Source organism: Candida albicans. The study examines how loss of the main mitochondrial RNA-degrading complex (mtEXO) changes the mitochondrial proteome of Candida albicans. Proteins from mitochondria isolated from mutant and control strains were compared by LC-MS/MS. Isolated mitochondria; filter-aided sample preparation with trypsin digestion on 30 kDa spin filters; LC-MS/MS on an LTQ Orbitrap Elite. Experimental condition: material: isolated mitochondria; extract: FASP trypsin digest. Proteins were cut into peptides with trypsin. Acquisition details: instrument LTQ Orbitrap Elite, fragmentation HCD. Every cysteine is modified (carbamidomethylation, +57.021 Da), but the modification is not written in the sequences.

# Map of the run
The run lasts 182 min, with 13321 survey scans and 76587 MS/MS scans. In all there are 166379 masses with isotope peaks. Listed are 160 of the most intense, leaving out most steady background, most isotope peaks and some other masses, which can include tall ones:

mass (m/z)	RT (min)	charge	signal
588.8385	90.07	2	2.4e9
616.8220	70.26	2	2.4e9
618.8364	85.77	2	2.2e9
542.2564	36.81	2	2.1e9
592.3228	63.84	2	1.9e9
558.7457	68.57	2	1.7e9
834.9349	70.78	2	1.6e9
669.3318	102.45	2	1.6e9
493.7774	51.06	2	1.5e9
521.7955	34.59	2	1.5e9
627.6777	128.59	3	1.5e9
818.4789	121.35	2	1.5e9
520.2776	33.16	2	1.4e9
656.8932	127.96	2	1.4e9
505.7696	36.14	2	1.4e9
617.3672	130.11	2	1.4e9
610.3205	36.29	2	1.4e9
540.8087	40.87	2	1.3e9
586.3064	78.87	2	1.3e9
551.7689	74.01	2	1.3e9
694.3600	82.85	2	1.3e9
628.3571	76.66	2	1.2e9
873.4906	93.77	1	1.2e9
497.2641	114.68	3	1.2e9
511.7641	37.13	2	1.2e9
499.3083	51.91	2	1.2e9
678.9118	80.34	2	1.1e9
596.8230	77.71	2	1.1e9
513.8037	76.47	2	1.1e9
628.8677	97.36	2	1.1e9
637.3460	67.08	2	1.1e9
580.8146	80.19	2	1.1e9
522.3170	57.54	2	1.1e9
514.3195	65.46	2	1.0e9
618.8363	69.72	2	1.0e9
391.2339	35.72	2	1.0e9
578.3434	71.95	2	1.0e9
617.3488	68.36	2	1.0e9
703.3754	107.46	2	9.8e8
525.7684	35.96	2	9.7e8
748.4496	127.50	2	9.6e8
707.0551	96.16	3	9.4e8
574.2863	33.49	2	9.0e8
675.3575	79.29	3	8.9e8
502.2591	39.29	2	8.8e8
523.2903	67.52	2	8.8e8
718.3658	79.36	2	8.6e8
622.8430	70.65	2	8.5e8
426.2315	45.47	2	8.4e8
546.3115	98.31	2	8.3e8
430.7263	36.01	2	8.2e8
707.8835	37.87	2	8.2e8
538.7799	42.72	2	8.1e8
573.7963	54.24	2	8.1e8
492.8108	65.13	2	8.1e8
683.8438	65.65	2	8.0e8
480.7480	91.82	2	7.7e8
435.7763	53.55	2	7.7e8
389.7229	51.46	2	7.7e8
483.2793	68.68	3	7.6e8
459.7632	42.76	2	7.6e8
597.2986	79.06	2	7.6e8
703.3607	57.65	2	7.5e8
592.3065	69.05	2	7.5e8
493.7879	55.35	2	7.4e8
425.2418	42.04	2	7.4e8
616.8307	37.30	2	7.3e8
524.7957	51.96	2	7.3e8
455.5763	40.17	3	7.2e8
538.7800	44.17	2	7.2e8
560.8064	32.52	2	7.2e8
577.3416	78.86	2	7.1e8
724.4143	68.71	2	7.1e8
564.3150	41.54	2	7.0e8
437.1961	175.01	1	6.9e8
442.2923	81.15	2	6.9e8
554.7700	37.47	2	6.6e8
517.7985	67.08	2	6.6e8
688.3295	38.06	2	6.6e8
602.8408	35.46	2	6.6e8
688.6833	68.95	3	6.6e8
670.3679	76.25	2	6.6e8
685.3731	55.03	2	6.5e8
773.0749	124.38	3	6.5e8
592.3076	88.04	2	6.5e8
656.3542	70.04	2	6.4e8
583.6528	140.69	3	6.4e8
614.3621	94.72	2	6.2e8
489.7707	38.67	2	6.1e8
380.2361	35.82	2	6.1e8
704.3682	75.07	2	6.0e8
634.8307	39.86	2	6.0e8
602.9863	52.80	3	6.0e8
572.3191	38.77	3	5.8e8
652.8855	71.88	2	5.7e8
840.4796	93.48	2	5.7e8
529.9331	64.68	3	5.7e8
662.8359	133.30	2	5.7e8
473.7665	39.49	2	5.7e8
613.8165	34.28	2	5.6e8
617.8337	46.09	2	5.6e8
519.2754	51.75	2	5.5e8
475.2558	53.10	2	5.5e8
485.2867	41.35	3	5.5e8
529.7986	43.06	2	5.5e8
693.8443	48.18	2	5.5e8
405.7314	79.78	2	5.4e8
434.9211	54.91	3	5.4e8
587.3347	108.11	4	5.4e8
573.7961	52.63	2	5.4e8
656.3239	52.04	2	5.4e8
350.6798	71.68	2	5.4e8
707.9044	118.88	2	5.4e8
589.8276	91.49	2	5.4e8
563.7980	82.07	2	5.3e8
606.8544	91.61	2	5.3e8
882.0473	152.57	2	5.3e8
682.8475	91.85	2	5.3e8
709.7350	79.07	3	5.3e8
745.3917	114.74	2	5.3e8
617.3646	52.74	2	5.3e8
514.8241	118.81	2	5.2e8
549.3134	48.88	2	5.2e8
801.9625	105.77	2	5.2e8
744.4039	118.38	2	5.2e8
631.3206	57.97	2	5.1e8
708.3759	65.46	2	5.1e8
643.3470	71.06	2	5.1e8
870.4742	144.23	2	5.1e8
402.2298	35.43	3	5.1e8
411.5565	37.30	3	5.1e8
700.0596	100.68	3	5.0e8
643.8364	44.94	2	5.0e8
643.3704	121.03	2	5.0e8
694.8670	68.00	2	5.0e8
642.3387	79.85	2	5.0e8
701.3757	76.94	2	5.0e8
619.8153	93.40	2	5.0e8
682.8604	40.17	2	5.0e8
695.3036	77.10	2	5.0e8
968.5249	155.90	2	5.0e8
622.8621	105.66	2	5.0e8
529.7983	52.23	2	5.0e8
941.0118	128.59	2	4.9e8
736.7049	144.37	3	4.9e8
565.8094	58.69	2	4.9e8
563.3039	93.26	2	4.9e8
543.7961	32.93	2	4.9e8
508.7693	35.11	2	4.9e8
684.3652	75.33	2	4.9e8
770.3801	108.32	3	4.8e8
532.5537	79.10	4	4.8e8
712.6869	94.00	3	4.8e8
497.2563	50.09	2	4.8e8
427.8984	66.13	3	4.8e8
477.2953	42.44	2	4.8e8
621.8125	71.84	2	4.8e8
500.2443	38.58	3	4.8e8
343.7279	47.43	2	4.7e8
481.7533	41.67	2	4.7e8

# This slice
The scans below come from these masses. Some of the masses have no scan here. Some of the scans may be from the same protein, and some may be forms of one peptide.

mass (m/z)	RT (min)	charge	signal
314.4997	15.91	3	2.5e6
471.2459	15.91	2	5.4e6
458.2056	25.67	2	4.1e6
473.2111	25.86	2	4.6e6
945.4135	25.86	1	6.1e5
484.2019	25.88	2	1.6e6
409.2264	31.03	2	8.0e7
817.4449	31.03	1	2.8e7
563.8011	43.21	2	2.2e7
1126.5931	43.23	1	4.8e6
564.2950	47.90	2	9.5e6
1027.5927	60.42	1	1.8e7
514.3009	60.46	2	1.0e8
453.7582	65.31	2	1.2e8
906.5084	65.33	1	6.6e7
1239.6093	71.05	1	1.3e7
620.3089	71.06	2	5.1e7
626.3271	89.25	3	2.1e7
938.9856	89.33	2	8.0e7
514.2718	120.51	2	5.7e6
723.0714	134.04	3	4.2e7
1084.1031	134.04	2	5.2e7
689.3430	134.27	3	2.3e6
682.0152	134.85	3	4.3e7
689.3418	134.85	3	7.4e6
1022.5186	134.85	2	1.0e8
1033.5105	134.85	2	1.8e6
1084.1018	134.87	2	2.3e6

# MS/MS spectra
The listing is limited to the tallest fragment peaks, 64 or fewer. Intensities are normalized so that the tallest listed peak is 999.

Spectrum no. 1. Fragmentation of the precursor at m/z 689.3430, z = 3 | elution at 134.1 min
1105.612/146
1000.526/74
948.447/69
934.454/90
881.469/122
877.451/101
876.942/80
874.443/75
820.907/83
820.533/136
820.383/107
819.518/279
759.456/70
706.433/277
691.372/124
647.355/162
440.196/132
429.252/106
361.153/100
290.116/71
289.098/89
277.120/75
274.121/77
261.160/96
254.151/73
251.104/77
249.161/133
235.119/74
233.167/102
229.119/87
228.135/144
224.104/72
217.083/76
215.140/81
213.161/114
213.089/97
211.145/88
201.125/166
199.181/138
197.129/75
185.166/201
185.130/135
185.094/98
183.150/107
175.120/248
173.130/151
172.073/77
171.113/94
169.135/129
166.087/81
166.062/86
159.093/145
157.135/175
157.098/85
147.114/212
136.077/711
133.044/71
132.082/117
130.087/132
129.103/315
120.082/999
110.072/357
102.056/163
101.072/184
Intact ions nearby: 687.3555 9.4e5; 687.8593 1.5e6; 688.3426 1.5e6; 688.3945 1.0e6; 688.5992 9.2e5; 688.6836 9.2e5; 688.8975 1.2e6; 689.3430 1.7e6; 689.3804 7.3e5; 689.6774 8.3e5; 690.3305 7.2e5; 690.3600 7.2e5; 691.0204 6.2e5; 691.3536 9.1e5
Plausible peptides:
1. TPDLGGNSTTQEVIDDIIR with a sodium ion in place of a proton (+21.982 Da); the site is not settled 0.40
Source protein: homoisocitrate dehydrogenase (LYS12, Q5A9D9), if the peptide is right
Ions assigned: Q immonium = 101.072 | a2+ = 171.113 | y1+ = 175.120 | y15++ = 820.383 | y16++ = 876.942 | y16++ 13C = 877.451 | y17++ = 934.454

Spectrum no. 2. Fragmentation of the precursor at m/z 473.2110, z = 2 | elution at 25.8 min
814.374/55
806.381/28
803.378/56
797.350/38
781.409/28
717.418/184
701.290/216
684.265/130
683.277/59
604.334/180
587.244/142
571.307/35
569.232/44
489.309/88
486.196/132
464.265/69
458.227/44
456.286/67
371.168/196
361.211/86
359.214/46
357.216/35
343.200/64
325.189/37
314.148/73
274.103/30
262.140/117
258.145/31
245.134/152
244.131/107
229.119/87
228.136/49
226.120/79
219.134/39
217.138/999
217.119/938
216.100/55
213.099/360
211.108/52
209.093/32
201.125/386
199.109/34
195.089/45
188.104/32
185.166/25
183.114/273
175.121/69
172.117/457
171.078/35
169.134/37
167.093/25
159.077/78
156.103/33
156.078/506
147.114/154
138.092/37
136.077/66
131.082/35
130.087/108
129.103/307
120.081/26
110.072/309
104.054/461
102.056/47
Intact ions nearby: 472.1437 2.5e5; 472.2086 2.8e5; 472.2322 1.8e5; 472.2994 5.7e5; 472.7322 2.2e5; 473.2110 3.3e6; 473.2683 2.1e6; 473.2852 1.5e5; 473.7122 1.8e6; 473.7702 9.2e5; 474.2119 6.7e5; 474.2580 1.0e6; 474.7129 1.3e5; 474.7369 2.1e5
Plausible peptides:
1. MLNTDGTGH 0.99
Source protein: Mitochondrial thiamine pyrophosphate carrier 1 (YHM2, Q59NH3)
Ions assigned: M immonium = 104.054 | H immonium = 110.072 | int. GT-CO = 131.082 | y1+ = 156.078 | int. GT = 159.077 | int. NT-CO = 188.104 | y2-H2O+ = 195.089 | y2+ = 213.099 | int. NT = 216.100 | a2+ = 217.138 | int. LN = 228.136 | b2+ = 245.134 | int. TDG = 274.103 | y3+ = 314.148 | y4+ = 371.168 | y5+ = 486.196 | y6-H2O+ = 569.232 | y6+ = 587.244 | y7-H2O+ = 683.277 | y7-NH3+ = 684.265 | y7+ = 701.290 | y8-NH3+ = 797.350 | y8+ = 814.374
Probably co-isolated: EVIDKVDK (2+), giving y1+ = 147.114 | b2+ = 229.119 | y2+ = 262.140 | y3+ = 361.211 | y4+ = 489.309 | y5+ = 604.334 | y6+ = 717.418

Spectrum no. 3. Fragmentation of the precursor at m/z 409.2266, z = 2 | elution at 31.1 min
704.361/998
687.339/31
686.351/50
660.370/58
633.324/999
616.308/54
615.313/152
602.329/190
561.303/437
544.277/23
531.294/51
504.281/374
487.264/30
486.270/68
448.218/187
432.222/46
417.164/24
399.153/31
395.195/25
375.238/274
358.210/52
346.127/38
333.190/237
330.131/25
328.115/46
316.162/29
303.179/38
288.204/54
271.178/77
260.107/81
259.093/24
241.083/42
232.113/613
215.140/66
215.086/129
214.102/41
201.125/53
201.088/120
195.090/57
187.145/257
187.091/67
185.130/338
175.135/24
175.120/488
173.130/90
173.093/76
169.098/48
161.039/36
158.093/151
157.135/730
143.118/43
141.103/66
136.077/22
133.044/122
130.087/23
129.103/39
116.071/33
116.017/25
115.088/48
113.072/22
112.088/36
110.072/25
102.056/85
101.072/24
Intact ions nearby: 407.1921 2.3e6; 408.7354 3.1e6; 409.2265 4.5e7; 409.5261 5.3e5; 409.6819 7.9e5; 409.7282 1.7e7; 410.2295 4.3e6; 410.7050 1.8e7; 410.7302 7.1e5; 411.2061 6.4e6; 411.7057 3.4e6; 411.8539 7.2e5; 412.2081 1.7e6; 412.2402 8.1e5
Plausible peptides:
1. LAEESIR 0.99
Source protein: Mitochondrial thiamine pyrophosphate carrier 1 (YHM2, Q59NH3)
Ions assigned: E immonium = 102.056 | R-NH3 immonium = 112.088 | a2+ = 157.135 | y1-NH3+ = 158.093 | int. AE-CO = 173.093 | int. SI-CO = 173.130 | y1+ = 175.120 | b2+ = 185.130 | int. AE = 201.088 | int. SI = 201.125 | int. EE-H2O = 241.083 | int. EE = 259.093 | y2-NH3+ = 271.178 | y2+ = 288.204 | int. EES-H2O = 328.115 | int. AEE = 330.131 | int. EES = 346.127 | y3-NH3+ = 358.210 | y3+ = 375.238 | int. AEES = 417.164 | y4-H2O+ = 486.270 | y4+ = 504.281 | y5-H2O+ = 615.313 | y5+ = 633.324 | y6-H2O+ = 686.351 | y6-NH3+ = 687.339 | y6+ = 704.361

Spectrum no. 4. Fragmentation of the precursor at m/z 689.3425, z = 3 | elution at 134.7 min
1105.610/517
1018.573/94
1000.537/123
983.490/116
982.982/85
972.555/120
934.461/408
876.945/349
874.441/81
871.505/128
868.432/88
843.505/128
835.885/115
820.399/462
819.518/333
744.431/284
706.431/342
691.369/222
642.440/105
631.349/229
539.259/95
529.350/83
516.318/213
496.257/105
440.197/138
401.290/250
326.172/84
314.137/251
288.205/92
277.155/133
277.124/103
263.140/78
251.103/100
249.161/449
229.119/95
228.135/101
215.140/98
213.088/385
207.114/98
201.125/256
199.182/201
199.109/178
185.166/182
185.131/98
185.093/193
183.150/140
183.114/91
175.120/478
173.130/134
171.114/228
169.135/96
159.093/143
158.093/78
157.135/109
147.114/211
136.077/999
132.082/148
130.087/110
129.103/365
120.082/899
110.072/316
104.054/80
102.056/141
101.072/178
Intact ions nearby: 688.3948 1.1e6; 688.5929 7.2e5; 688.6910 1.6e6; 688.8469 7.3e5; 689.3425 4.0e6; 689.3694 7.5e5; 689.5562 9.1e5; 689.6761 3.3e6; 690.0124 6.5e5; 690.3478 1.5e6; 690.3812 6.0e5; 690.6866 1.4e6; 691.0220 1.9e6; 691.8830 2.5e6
Plausible peptides:
1. TPDLGGNSTTQEVIDDIIR, carrying a sodium ion in place of a proton (+21.982 Da) at an undetermined site 0.90
Source protein: homoisocitrate dehydrogenase (LYS12, Q5A9D9)
Ions assigned: Q immonium = 101.072 | y1-NH3+ = 158.093 | a2+ = 171.114 | y1+ = 175.120 | b2+ = 199.109 | int. LGG = 228.135 | y2+ = 288.205 | b3+ = 314.137 | int. PDL = 326.172 | y3+ = 401.290 | y4+ = 516.318 | y5+ = 631.349 | y6+ = 744.431 | y15++ = 820.399 | y7+ = 843.505 | y16-NH3++ = 868.432 | y16++ = 876.945 | y17++ = 934.461 | y18++ = 982.982 | y18++ 13C = 983.490

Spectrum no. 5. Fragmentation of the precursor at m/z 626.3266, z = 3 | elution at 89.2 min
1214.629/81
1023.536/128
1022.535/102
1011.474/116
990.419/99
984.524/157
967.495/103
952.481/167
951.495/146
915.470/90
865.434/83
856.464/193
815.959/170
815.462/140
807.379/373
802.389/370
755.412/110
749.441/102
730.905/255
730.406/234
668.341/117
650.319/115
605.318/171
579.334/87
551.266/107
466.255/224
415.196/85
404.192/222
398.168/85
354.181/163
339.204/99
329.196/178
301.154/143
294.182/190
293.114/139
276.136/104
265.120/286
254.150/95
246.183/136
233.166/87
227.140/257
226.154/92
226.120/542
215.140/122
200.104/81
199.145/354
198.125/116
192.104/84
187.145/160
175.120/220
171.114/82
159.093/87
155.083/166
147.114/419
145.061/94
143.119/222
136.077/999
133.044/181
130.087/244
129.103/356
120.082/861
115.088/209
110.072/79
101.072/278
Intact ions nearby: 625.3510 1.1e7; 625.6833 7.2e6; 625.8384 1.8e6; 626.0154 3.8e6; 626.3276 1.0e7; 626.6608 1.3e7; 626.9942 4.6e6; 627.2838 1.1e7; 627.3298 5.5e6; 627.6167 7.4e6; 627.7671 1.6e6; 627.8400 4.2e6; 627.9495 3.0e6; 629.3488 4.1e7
Plausible peptides:
1. QANTPGVPQQTSFQVFK 0.99
Source protein: Mitochondrial thiamine pyrophosphate carrier 1 (YHM2, Q59NH3)
Ions assigned: a1+ = 101.072 | F immonium = 120.082 | y1-H2O+ = 129.103 | y1-NH3+ = 130.087 | y1+ = 147.114 | b2+ = 200.104 | int. PGV = 254.150 | y2+ = 294.182 | int. PQQ = 354.181 | b4-NH3+ = 398.168 | b4+ = 415.196 | b6-H2O+ = 551.266 | y10++ = 605.318 | b7+ = 668.341 | y6+ = 755.412 | y7+ = 856.464 | y8-NH3+ = 967.495 | y8+ = 984.524
Probably co-isolated: YENFDSLGFPEDHPGR (3+), giving y1+ = 175.120 | b2+ = 293.114 | y3+ = 329.196 | y4+ = 466.255 | y7+ = 807.379 | y9+ = 1011.474

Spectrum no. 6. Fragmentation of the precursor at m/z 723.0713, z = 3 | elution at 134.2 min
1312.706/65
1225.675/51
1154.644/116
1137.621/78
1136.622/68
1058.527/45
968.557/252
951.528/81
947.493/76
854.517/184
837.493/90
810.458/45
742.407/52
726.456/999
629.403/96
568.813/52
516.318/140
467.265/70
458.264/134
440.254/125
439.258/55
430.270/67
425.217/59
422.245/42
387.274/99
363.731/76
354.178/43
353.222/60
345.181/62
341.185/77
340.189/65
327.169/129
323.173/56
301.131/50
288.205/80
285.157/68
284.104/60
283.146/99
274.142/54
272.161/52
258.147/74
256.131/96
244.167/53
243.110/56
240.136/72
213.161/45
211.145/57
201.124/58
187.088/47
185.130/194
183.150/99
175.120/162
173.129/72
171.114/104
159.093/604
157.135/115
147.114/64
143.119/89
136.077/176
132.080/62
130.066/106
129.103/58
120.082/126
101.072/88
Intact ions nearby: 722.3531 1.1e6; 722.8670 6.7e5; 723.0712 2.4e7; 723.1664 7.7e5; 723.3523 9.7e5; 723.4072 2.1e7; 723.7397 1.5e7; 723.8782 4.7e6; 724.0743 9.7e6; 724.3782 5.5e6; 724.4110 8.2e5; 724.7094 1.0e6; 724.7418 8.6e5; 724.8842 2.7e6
Plausible peptides:
1. IASSVIGGGLSAWNQPIEVIR 0.99
Source protein: Mitochondrial thiamine pyrophosphate carrier 1 (YHM2, Q59NH3)
Ions assigned: Q immonium = 101.072 | int. IG-CO = 143.119 | a2+ = 157.135 | W immonium = 159.093 | int. IG = 171.114 | int. LS-CO = 173.129 | y1+ = 175.120 | int. PI-CO = 183.150 | b2+ = 185.130 | int. LS = 201.124 | int. PI = 211.145 | int. VI = 213.161 | int. GLS-H2O = 240.136 | int. NQ = 243.110 | a3+ = 244.167 | int. SSV-H2O = 256.131 | int. GLS = 258.147 | b3+ = 272.161 | int. SSV = 274.142 | int. IGGG = 285.157 | y2+ = 288.205 | int. WN = 301.131 | int. PIE = 340.189 | b4-H2O+ = 341.185 | int. ASSV = 345.181 | y6++ = 363.731 | y3+ = 387.274 | a5+ = 430.270 | int. PIEV = 439.258 | b5-H2O+ = 440.254 | b5+ = 458.264 | y4+ = 516.318 | y9-H2O++ = 568.813 | y5+ = 629.403 | y6+ = 726.456 | b9+ = 742.407 | b10-H2O+ = 837.493 | y7+ = 854.517 | y8-NH3+ = 951.528 | y8+ = 968.557 | y9-H2O+ = 1136.622 | y9-NH3+ = 1137.621 | y9+ = 1154.644 | y10+ = 1225.675 | y11+ = 1312.706

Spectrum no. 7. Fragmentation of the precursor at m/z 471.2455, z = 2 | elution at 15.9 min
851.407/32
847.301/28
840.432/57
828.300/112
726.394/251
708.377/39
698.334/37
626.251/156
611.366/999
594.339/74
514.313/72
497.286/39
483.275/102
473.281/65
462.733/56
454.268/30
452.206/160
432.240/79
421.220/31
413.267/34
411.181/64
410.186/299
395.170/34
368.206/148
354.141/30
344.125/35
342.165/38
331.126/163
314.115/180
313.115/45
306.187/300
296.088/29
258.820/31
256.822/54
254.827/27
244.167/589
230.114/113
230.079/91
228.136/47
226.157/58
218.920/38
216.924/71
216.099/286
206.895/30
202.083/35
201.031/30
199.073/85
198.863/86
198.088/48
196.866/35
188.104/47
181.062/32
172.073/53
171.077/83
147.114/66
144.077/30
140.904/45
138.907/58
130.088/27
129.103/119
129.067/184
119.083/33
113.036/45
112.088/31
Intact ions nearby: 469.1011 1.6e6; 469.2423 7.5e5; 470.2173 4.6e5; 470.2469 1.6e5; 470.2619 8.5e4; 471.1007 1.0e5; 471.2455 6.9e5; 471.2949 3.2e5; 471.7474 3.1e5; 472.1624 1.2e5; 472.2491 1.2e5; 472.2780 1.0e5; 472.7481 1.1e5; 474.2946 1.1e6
Plausible peptides:
1. TNDPNRPK 0.99
Source protein: Mitochondrial thiamine pyrophosphate carrier 1 (YHM2, Q59NH3)
Ions assigned: R-NH3 immonium = 112.088 | y1-H2O+ = 129.103 | y1-NH3+ = 130.088 | y1+ = 147.114 | a2+ = 188.104 | b2-H2O+ = 198.088 | b2-NH3+ = 199.073 | int. ND-CO = 202.083 | b2+ = 216.099 | y2-H2O+ = 226.157 | int. ND = 230.079 | y2+ = 244.167 | y5++ = 306.187 | b3-H2O+ = 313.115 | b3+ = 331.126 | int. PNR = 368.206 | parent-NH3++ = 462.733 | y4-NH3+ = 497.286 | y4+ = 514.313 | y5-NH3+ = 594.339 | y5+ = 611.366 | y6-H2O+ = 708.377 | y6+ = 726.394 | y7+ = 840.432

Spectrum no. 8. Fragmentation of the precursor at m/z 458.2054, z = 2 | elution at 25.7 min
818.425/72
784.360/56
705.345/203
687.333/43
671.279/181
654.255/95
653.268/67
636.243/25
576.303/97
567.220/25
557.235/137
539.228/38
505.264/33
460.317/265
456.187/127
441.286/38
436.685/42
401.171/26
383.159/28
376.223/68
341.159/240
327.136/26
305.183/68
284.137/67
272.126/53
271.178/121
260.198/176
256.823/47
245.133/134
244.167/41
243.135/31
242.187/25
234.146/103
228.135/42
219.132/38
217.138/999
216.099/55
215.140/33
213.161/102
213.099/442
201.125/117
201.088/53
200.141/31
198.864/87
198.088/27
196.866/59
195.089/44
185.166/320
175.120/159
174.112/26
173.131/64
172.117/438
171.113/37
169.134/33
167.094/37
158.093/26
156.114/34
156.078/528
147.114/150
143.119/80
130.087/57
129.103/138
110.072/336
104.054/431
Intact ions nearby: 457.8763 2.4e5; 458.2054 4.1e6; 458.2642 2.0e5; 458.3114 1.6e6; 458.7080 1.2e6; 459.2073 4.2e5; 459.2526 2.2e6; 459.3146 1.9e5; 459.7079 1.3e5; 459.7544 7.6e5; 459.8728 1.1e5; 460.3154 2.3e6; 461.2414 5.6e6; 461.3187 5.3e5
Plausible peptides:
1. MLNTDGAGH 0.99
Source protein: a variant or close relative of Mitochondrial thiamine pyrophosphate carrier 1 (YHM2, Q59NH3)
Ions assigned: M immonium = 104.054 | H immonium = 110.072 | y1+ = 156.078 | y2-H2O+ = 195.089 | int. NT-H2O = 198.088 | int. LN-CO = 200.141 | y2+ = 213.099 | int. NT = 216.099 | a2+ = 217.138 | int. LN = 228.135 | b2+ = 245.133 | y3+ = 284.137 | y7-H2O++ = 327.136 | y4+ = 341.159 | y5+ = 456.187 | y6-H2O+ = 539.228 | y6+ = 557.235 | y7-H2O+ = 653.268 | y7-NH3+ = 654.255 | y7+ = 671.279 | y8+ = 784.360

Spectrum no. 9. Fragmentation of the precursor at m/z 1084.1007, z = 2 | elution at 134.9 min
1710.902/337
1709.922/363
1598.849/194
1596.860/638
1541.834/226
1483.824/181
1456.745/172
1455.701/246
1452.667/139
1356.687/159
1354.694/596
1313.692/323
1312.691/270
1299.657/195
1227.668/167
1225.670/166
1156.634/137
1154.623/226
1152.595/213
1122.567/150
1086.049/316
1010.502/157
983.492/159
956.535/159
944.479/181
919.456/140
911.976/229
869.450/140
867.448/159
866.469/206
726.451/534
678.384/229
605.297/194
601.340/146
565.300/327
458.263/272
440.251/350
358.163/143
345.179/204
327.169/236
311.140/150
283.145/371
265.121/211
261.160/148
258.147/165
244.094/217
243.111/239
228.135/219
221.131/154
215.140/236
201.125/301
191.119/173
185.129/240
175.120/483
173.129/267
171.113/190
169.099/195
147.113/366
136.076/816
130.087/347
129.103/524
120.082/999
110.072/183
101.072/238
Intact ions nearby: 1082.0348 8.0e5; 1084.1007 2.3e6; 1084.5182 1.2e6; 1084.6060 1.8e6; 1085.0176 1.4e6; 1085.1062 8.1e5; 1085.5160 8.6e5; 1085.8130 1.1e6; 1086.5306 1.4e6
The same neutral mass as scan 6, in a different charge state. Recurring here: scan 6's b2+, b5+, y1+, y6+, y9+, y10+ and y11+.
Plausible peptides:
1. IASSVIGGGLSAWNQPIEVIR 0.90
Source protein: Mitochondrial thiamine pyrophosphate carrier 1 (YHM2, Q59NH3)
Ions assigned: Q immonium = 101.072 | y1+ = 175.120 | b2+ = 185.129 | int. IGG = 228.135 | int. GLS = 258.147 | int. ASSV = 345.179 | b5-H2O+ = 440.251 | b5+ = 458.263 | y6+ = 726.451 | y9+ = 1154.623 | y10+ = 1225.670 | y11+ = 1312.691 | b14+ = 1313.692 | y15+ = 1596.860 | y16+ = 1709.922

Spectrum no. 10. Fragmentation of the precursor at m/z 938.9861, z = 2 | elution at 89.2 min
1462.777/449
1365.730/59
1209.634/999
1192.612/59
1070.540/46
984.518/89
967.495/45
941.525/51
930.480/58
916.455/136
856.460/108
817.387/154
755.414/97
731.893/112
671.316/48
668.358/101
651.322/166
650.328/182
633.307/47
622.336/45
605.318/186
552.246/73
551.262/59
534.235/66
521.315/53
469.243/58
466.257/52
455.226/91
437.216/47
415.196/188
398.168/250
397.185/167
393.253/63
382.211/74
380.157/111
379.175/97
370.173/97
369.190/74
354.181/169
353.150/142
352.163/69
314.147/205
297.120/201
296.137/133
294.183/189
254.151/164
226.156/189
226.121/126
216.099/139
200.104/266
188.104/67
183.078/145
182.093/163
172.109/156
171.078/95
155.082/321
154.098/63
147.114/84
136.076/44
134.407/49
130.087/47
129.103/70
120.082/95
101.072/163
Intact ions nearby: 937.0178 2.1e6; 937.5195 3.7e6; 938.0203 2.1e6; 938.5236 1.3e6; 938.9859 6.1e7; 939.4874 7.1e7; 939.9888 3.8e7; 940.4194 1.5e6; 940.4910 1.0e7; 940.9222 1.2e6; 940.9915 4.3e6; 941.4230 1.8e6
The same neutral mass as scan 5, at another charge and at about the same time. Shared peaks include that scan's b2+, b4+, y1+, y2+, y6+, y7+, y8+ and y10++.
Plausible peptides:
1. QANTPGVPQQTSFQVFK 0.99
Source protein: Mitochondrial thiamine pyrophosphate carrier 1 (YHM2, Q59NH3)
Ions assigned: a1+ = 101.072 | F immonium = 120.082 | y1-H2O+ = 129.103 | y1-NH3+ = 130.087 | y1+ = 147.114 | int. PG = 155.082 | a2+ = 172.109 | b2-H2O+ = 182.093 | b2-NH3+ = 183.078 | int. NT-CO = 188.104 | b2+ = 200.104 | int. NT = 216.099 | int. PQ = 226.121 | int. PGV = 254.151 | y2+ = 294.183 | b3-H2O+ = 296.137 | b3-NH3+ = 297.120 | b3+ = 314.147 | int. PQQ = 354.181 | int. NTPG = 370.173 | int. GVPQ = 382.211 | y3+ = 393.253 | b4-H2O+ = 397.185 | b4-NH3+ = 398.168 | b4+ = 415.196 | int. PQQT = 455.226 | y4+ = 521.315 | b6-H2O+ = 551.262 | b6-NH3+ = 552.246 | y10++ = 605.318 | b7-H2O+ = 650.328 | y13++ = 731.893 | y6+ = 755.414 | y7+ = 856.460 | parent-NH3++ = 930.480 | y8-NH3+ = 967.495 | y8+ = 984.518 | y10-NH3+ = 1192.612 | y10+ = 1209.634 | y12+ = 1365.730 | y13+ = 1462.777

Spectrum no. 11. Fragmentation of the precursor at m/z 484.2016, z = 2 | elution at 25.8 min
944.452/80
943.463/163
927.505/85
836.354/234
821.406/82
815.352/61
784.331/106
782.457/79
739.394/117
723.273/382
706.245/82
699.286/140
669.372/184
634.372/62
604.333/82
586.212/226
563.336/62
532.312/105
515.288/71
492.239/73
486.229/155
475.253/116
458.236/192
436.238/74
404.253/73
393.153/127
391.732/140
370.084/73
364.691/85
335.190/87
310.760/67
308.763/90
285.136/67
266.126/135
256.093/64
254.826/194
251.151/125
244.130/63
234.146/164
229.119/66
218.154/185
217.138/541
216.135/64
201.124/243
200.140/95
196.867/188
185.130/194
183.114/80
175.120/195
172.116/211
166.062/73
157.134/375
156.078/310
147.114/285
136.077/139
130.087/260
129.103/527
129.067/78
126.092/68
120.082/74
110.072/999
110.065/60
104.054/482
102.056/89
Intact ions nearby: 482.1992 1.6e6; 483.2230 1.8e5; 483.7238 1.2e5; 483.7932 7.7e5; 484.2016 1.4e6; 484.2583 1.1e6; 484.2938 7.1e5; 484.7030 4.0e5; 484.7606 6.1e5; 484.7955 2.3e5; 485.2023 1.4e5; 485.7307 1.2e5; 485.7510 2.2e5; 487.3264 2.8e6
Plausible peptides:
1. MLNTDGTGH + a sodium ion in place of a proton (+21.982 Da) (site open) 0.40
Source protein: Mitochondrial thiamine pyrophosphate carrier 1 (YHM2, Q59NH3), if the peptide is right
Ions assigned: M immonium = 104.054 | H immonium = 110.072 | y1+ = 156.078 | a2+ = 217.138 | y7-NH3+ = 706.245 | y7+ = 723.273 | y8+ = 836.354

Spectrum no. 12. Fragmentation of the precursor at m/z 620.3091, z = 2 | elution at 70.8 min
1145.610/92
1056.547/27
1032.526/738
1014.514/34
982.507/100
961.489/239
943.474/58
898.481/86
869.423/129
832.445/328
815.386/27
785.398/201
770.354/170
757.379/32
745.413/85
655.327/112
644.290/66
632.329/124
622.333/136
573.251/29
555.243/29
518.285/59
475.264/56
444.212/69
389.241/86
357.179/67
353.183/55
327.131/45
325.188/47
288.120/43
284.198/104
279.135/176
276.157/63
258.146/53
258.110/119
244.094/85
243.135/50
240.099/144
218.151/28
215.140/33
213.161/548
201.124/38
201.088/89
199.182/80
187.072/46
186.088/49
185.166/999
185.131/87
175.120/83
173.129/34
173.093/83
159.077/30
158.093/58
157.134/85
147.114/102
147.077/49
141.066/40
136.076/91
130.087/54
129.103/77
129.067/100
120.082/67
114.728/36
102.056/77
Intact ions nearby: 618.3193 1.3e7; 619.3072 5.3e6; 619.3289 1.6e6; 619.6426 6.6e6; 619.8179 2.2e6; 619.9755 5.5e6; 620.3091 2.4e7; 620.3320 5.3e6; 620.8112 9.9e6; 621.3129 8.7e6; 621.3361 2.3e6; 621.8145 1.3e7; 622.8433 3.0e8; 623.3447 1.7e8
Plausible peptides:
1. EQIVDSMVYR 0.99
Source protein: homoisocitrate dehydrogenase (LYS12, Q5A9D9)
Ions assigned: a1+ = 102.056 | Y immonium = 136.076 | y1-NH3+ = 158.093 | y1+ = 175.120 | b2-H2O+ = 240.099 | b2+ = 258.110 | b3-H2O+ = 353.183 | y5+ = 655.327 | y6+ = 770.354 | y7+ = 869.423 | y8+ = 982.507

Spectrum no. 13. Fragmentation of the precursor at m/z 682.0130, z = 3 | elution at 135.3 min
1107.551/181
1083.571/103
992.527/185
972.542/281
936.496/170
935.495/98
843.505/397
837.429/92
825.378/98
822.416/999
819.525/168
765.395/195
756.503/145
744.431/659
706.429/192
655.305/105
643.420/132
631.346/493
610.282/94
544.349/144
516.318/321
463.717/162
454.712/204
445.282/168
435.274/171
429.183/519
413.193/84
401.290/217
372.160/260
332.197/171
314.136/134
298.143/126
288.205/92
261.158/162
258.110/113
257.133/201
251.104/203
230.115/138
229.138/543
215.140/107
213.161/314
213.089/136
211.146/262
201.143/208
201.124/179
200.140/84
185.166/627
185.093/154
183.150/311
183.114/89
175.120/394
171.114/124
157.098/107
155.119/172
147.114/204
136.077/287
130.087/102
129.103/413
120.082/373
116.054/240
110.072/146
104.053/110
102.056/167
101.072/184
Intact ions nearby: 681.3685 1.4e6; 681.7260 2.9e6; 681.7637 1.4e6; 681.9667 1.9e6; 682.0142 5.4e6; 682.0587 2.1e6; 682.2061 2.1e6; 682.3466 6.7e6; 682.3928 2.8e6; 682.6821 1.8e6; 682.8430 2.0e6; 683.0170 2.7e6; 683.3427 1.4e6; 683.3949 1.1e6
Relative to scan 4, this peptide measures about 21.99 Da lighter. Recurring here: that scan's b3+, y1+, y2+, y3+, y4+, y5+, y6+ and y7+.
Plausible peptides:
1. TPDLGGNSTTQEVIDDIIR 0.99
Source protein: homoisocitrate dehydrogenase (LYS12, Q5A9D9)
Ions assigned: Q immonium = 101.072 | E immonium = 102.056 | a2+ = 171.114 | y1+ = 175.120 | y2+ = 288.205 | b3+ = 314.136 | y3+ = 401.290 | y4+ = 516.318 | y5+ = 631.346 | b7+ = 655.305 | y6+ = 744.431 | b9-H2O+ = 825.378 | y7+ = 843.505 | y8+ = 972.542 | y9-NH3+ = 1083.571
Probably co-isolated: IVTDKELTNCLLVVLANK (3+), giving y1+ = 147.114 | b2+ = 213.161 | y2+ = 261.158 | y3+ = 332.197 | y4+ = 445.282 | y5+ = 544.349 | y6+ = 643.420 | y7+ = 756.503

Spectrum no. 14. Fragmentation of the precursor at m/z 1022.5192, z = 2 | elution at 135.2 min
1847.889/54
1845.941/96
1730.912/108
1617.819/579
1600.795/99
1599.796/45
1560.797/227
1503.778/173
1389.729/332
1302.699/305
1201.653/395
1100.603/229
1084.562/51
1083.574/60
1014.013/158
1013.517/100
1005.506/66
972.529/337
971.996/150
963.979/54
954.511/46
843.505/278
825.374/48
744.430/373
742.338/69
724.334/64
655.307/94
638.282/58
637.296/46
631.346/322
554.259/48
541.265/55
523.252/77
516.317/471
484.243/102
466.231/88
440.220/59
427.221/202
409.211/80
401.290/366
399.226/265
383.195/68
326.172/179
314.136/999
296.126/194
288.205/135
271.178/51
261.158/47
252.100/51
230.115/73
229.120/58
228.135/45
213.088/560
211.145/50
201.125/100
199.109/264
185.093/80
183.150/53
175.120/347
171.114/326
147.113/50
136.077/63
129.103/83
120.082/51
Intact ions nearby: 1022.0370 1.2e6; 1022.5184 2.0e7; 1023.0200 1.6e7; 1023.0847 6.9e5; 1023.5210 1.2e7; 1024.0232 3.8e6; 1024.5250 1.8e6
The same neutral mass as scan 13, in a different charge state and at about the same time. The peaks in common include that scan's b7+, y1+, y2+, y3+, y4+, y5+, y6+ and y7+.
Plausible peptides:
1. TPDLGGNSTTQEVIDDIIR 0.99
Source protein: homoisocitrate dehydrogenase (LYS12, Q5A9D9)
Ions assigned: a2+ = 171.114 | y1+ = 175.120 | int. PD-CO = 185.093 | b2+ = 199.109 | int. DL-CO = 201.125 | int. PD = 213.088 | int. LGG = 228.135 | int. DL = 229.120 | int. TQ = 230.115 | y2-NH3+ = 271.178 | y2+ = 288.205 | b3-H2O+ = 296.126 | b3+ = 314.136 | int. PDL = 326.172 | int. PDLG = 383.195 | a4+ = 399.226 | y3+ = 401.290 | b4-H2O+ = 409.211 | b4+ = 427.221 | int. PDLGG = 440.220 | b5-H2O+ = 466.231 | b5+ = 484.243 | y4+ = 516.317 | b6-H2O+ = 523.252 | b6+ = 541.265 | int. PDLGGN = 554.259 | y5+ = 631.346 | b7-H2O+ = 637.296 | b7-NH3+ = 638.282 | b7+ = 655.307 | b8-H2O+ = 724.334 | b8+ = 742.338 | y6+ = 744.430 | b9-H2O+ = 825.374 | y7+ = 843.505 | y18++ = 971.996 | parent-H2O++ = 1013.517 | parent-NH3++ = 1014.013 | y9-NH3+ = 1083.574 | y9+ = 1100.603 | y10+ = 1201.653 | y11+ = 1302.699 | y12+ = 1389.729 | y13+ = 1503.778 | y14+ = 1560.797 | y15-H2O+ = 1599.796 | y15-NH3+ = 1600.795 | y15+ = 1617.819 | y16+ = 1730.912 | y17+ = 1845.941

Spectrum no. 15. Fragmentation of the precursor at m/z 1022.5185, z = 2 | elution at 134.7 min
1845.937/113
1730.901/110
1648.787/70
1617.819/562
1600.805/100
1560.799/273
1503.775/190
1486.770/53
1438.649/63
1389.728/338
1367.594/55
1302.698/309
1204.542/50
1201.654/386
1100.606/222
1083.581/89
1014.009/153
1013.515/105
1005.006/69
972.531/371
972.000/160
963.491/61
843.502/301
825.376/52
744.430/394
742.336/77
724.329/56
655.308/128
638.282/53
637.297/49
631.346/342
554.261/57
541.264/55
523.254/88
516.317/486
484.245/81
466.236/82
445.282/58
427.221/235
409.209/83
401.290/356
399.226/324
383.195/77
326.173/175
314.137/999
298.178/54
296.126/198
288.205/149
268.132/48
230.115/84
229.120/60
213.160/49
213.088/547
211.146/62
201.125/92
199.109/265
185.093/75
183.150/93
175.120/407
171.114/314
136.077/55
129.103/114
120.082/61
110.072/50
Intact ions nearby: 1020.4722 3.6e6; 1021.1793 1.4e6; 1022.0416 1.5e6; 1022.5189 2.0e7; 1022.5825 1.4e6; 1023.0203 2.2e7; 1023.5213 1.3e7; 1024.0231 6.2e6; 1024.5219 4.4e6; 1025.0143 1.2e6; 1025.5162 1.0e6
The same precursor as scan 14. The peaks in common include scan 14's y11+, y12+, y13+, y14+, y15+, y16+, y17+ and y18++.
Plausible peptides:
1. TPDLGGNSTTQEVIDDIIR 0.99
Source protein: homoisocitrate dehydrogenase (LYS12, Q5A9D9)
Ions assigned: a2+ = 171.114 | y1+ = 175.120 | int. PD-CO = 185.093 | b2+ = 199.109 | int. DL-CO = 201.125 | int. PD = 213.088 | int. VI = 213.160 | int. DL = 229.120 | int. TQ = 230.115 | y2+ = 288.205 | b3-H2O+ = 296.126 | b3+ = 314.137 | int. PDL = 326.173 | int. PDLG = 383.195 | a4+ = 399.226 | y3+ = 401.290 | b4-H2O+ = 409.209 | b4+ = 427.221 | b5-H2O+ = 466.236 | b5+ = 484.245 | y4+ = 516.317 | b6-H2O+ = 523.254 | b6+ = 541.264 | int. PDLGGN = 554.261 | y5+ = 631.346 | b7-H2O+ = 637.297 | b7-NH3+ = 638.282 | b7+ = 655.308 | b8-H2O+ = 724.329 | b8+ = 742.336 | y6+ = 744.430 | b9-H2O+ = 825.376 | y7+ = 843.502 | y18-NH3++ = 963.491 | y18++ = 972.000 | parent-H2O++ = 1013.515 | parent-NH3++ = 1014.009 | y9-NH3+ = 1083.581 | y9+ = 1100.606 | y10+ = 1201.654 | y11+ = 1302.698 | y12+ = 1389.728 | y13+ = 1503.775 | y14+ = 1560.799 | y15-NH3+ = 1600.805 | y15+ = 1617.819 | y16+ = 1730.901 | y17+ = 1845.937

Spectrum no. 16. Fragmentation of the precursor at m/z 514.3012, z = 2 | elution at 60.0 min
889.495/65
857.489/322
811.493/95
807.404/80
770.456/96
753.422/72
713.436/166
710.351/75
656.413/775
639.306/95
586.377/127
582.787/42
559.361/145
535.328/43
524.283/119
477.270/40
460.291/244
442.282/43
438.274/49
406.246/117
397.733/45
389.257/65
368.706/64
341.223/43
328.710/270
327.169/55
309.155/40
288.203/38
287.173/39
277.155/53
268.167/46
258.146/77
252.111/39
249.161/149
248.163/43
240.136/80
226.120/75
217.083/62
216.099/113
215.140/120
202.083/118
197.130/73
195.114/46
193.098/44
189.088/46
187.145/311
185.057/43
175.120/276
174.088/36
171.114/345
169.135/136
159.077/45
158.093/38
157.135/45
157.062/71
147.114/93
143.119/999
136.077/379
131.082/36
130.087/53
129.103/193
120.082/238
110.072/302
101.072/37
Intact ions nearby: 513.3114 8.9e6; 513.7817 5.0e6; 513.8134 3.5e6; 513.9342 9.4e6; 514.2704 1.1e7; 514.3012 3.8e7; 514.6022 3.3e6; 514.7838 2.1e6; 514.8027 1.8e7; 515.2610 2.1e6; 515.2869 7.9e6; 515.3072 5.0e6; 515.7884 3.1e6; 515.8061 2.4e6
Plausible peptides:
1. GISNPVATIR 0.99
Source protein: homoisocitrate dehydrogenase (LYS12, Q5A9D9)
Ions assigned: a2+ = 143.119 | y1-NH3+ = 158.093 | int. PV-CO = 169.135 | b2+ = 171.114 | int. SN-CO = 174.088 | y1+ = 175.120 | int. TI-CO = 187.145 | int. PV = 197.130 | int. SN = 202.083 | int. TI = 215.140 | b3-H2O+ = 240.136 | b3+ = 258.146 | int. PVA = 268.167 | y2+ = 288.203 | y6++ = 328.710 | y3+ = 389.257 | y4-H2O+ = 442.282 | y4+ = 460.291 | y5+ = 559.361 | y6+ = 656.413 | y7-NH3+ = 753.422 | y7+ = 770.456 | y8+ = 857.489

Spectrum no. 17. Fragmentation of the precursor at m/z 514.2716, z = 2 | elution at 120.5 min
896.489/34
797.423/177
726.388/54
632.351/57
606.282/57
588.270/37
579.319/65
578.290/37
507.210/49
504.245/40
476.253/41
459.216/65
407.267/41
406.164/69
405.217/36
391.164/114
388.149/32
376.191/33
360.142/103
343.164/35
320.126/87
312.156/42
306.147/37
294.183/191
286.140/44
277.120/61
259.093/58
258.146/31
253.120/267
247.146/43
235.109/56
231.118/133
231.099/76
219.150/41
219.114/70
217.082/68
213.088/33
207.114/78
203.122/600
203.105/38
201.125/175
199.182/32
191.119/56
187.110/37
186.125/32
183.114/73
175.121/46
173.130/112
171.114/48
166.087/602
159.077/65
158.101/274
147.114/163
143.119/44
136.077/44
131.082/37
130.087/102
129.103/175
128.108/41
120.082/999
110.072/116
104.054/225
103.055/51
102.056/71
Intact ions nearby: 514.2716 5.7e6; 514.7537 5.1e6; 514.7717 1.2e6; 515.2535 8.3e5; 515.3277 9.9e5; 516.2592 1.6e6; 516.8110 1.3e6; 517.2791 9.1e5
Plausible peptides:
1. MVAFGDIFK 0.99
Source protein: Mitochondrial thiamine pyrophosphate carrier 1 (YHM2, Q59NH3)
Ions assigned: M immonium = 104.054 | F immonium = 120.082 | y1-H2O+ = 129.103 | y1-NH3+ = 130.087 | int. VA-CO = 143.119 | y1+ = 147.114 | int. VA = 171.114 | int. AF-CO = 191.119 | a2+ = 203.122 | int. AF = 219.114 | b2+ = 231.118 | int. GDI = 286.140 | y2+ = 294.183 | int. FGD = 320.126 | int. DIF = 376.191 | int. AFGD = 391.164 | y3+ = 407.267 | y5+ = 579.319 | y6+ = 726.388 | y7+ = 797.423 | y8+ = 896.489

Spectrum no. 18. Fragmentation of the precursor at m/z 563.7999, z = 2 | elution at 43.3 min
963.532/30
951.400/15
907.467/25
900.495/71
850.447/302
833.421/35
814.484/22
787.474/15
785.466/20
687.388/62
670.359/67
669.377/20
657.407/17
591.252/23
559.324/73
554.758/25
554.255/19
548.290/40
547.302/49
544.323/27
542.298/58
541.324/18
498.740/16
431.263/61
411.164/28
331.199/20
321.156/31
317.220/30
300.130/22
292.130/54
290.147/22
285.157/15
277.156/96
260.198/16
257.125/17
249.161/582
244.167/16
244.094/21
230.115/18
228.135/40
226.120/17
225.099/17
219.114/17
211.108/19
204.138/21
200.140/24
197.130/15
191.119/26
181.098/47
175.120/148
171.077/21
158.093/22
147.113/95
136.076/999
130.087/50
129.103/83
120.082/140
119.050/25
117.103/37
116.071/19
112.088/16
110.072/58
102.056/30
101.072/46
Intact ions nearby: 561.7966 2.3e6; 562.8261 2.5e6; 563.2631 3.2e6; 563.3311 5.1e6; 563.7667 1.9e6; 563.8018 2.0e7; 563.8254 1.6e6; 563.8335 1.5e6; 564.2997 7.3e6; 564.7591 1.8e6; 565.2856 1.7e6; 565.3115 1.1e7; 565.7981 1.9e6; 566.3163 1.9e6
Plausible peptides:
1. YIYQQNGIK 0.99
Source protein: Mitochondrial thiamine pyrophosphate carrier 1 (YHM2, Q59NH3)
Ions assigned: Q immonium = 101.072 | y1-H2O+ = 129.103 | y1-NH3+ = 130.087 | Y immonium = 136.076 | y1+ = 147.113 | a2+ = 249.161 | int. QQ = 257.125 | y2+ = 260.198 | b2+ = 277.156 | int. NGI = 285.157 | int. YQ = 292.130 | int. QNG = 300.130 | y3+ = 317.220 | y4+ = 431.263 | y5-NH3+ = 542.298 | y5+ = 559.324 | y6-NH3+ = 670.359 | y6+ = 687.388 | y7-NH3+ = 833.421 | y7+ = 850.447 | y8+ = 963.532

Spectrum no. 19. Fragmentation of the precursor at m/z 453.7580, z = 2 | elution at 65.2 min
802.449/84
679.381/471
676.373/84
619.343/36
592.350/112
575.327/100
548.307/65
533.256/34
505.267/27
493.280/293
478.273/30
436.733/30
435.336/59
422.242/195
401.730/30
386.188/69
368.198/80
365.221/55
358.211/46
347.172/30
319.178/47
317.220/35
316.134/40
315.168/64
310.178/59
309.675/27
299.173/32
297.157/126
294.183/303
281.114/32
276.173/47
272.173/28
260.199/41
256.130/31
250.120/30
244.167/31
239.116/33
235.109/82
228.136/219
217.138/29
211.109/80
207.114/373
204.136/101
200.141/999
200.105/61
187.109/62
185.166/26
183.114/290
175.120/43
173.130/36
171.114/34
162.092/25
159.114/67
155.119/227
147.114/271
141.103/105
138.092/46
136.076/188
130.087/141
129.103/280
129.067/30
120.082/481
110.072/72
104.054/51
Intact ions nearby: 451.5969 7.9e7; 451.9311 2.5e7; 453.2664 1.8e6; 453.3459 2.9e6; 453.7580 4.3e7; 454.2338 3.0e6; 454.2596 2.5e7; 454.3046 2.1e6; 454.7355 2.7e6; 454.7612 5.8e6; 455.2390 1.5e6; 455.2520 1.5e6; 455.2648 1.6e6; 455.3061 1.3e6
Plausible peptides:
1. NLSVAGAFK 0.99
Source protein: Mitochondrial thiamine pyrophosphate carrier 1 (YHM2, Q59NH3)
Ions assigned: F immonium = 120.082 | int. AG = 129.067 | y1-H2O+ = 129.103 | y1-NH3+ = 130.087 | y1+ = 147.114 | int. SV-CO = 159.114 | int. VA = 171.114 | int. SV = 187.109 | int. AGA = 200.105 | a2+ = 200.141 | b2-NH3+ = 211.109 | b2+ = 228.136 | y2-H2O+ = 276.173 | y2+ = 294.183 | b3-H2O+ = 297.157 | int. VAGA = 299.173 | b3+ = 315.168 | int. AGAF = 347.172 | y3+ = 365.221 | y4+ = 422.242 | y5+ = 493.280 | y6-NH3+ = 575.327 | y6+ = 592.350 | y7+ = 679.381

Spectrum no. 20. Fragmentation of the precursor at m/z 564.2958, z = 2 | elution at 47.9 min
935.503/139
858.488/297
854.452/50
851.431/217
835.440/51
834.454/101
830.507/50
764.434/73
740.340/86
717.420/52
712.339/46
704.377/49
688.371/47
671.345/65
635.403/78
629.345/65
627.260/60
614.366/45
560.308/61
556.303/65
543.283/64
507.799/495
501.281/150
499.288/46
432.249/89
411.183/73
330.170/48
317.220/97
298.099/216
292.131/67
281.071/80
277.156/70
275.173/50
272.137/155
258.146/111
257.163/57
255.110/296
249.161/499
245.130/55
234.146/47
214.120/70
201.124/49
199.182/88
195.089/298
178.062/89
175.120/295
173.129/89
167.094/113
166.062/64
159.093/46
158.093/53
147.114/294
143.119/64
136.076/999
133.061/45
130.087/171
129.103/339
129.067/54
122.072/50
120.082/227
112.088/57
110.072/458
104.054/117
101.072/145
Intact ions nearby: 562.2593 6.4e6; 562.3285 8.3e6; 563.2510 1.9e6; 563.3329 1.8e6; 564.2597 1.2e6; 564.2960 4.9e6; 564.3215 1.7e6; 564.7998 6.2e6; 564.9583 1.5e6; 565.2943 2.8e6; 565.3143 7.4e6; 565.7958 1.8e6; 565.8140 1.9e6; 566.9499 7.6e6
Compared with scan 18, the neutral mass is about 0.99 Da heavier. Recurring here: that scan's b2+, y1+ and y3+. Shifted by that mass: that scan's y4+ to 432.249, y5+ to 560.308, y6+ to 688.371, y7+ to 851.431.
Plausible peptides:
1. YIYQQN[+0.9840]GIK 0.95
Source protein: Mitochondrial thiamine pyrophosphate carrier 1 (YHM2, Q59NH3)
Ions assigned: Q immonium = 101.072 | y1-H2O+ = 129.103 | y1-NH3+ = 130.087 | Y immonium = 136.076 | y1+ = 147.114 | a2+ = 249.161 | b2+ = 277.156 | y3+ = 317.220 | y4+ = 432.249 | y5-NH3+ = 543.283 | y5+ = 560.308 | y6-NH3+ = 671.345 | y6+ = 688.371 | y7+ = 851.431

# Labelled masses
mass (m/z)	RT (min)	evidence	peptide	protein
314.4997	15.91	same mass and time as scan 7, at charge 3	TNDPNRPK	YHM2
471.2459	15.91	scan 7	TNDPNRPK	YHM2
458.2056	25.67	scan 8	MLNTDGAGH	a variant or close relative of YHM2
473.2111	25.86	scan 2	MLNTDGTGH	YHM2
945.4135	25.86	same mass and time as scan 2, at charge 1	MLNTDGTGH	YHM2
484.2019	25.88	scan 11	MLNTDGTGH with a sodium ion in place of a proton (+21.982 Da); the site is not settled (only a guess)	YHM2, if the peptide is right
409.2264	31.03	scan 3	LAEESIR	YHM2
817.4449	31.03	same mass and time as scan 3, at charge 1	LAEESIR	YHM2
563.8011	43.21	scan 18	YIYQQNGIK	YHM2
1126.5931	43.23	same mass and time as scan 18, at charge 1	YIYQQNGIK	YHM2
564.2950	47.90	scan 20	YIYQQN[+0.9840]GIK	YHM2
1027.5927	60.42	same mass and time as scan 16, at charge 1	GISNPVATIR	LYS12
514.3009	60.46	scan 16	GISNPVATIR	LYS12
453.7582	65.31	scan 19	NLSVAGAFK	YHM2
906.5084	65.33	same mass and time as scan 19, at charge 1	NLSVAGAFK	YHM2
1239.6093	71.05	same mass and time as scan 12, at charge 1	EQIVDSMVYR	LYS12
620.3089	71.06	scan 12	EQIVDSMVYR	LYS12
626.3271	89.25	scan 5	QANTPGVPQQTSFQVFK	YHM2
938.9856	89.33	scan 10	QANTPGVPQQTSFQVFK	YHM2
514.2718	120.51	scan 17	MVAFGDIFK	YHM2
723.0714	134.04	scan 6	IASSVIGGGLSAWNQPIEVIR	YHM2
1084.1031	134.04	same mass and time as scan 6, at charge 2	IASSVIGGGLSAWNQPIEVIR	YHM2
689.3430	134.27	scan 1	TPDLGGNSTTQEVIDDIIR with a sodium ion in place of a proton (+21.982 Da); the site is not settled (only a guess)	LYS12, if the peptide is right
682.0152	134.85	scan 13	TPDLGGNSTTQEVIDDIIR	LYS12
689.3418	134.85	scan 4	TPDLGGNSTTQEVIDDIIR plus a sodium ion in place of a proton (+21.982 Da), site not determined	LYS12
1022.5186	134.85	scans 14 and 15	TPDLGGNSTTQEVIDDIIR	LYS12
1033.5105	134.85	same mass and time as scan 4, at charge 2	TPDLGGNSTTQEVIDDIIR, carrying a sodium ion in place of a proton (+21.982 Da) at an undetermined site	LYS12
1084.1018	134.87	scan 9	IASSVIGGGLSAWNQPIEVIR	YHM2

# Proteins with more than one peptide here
- Scans 2, 3, 5, 6, 7, 8, 9, 10, 17, 18, 19 and 20: 9 peptides of Mitochondrial thiamine pyrophosphate carrier 1 (YHM2, Q59NH3) or of its close relatives. Scan 11 may belong here too.
- Scans 4, 12, 13, 14, 15 and 16: 3 peptides of homoisocitrate dehydrogenase (LYS12, Q5A9D9). These scans cover residues 244-253, 314-323 and 356-374 of its 376 residues. Scan 1 may belong here too.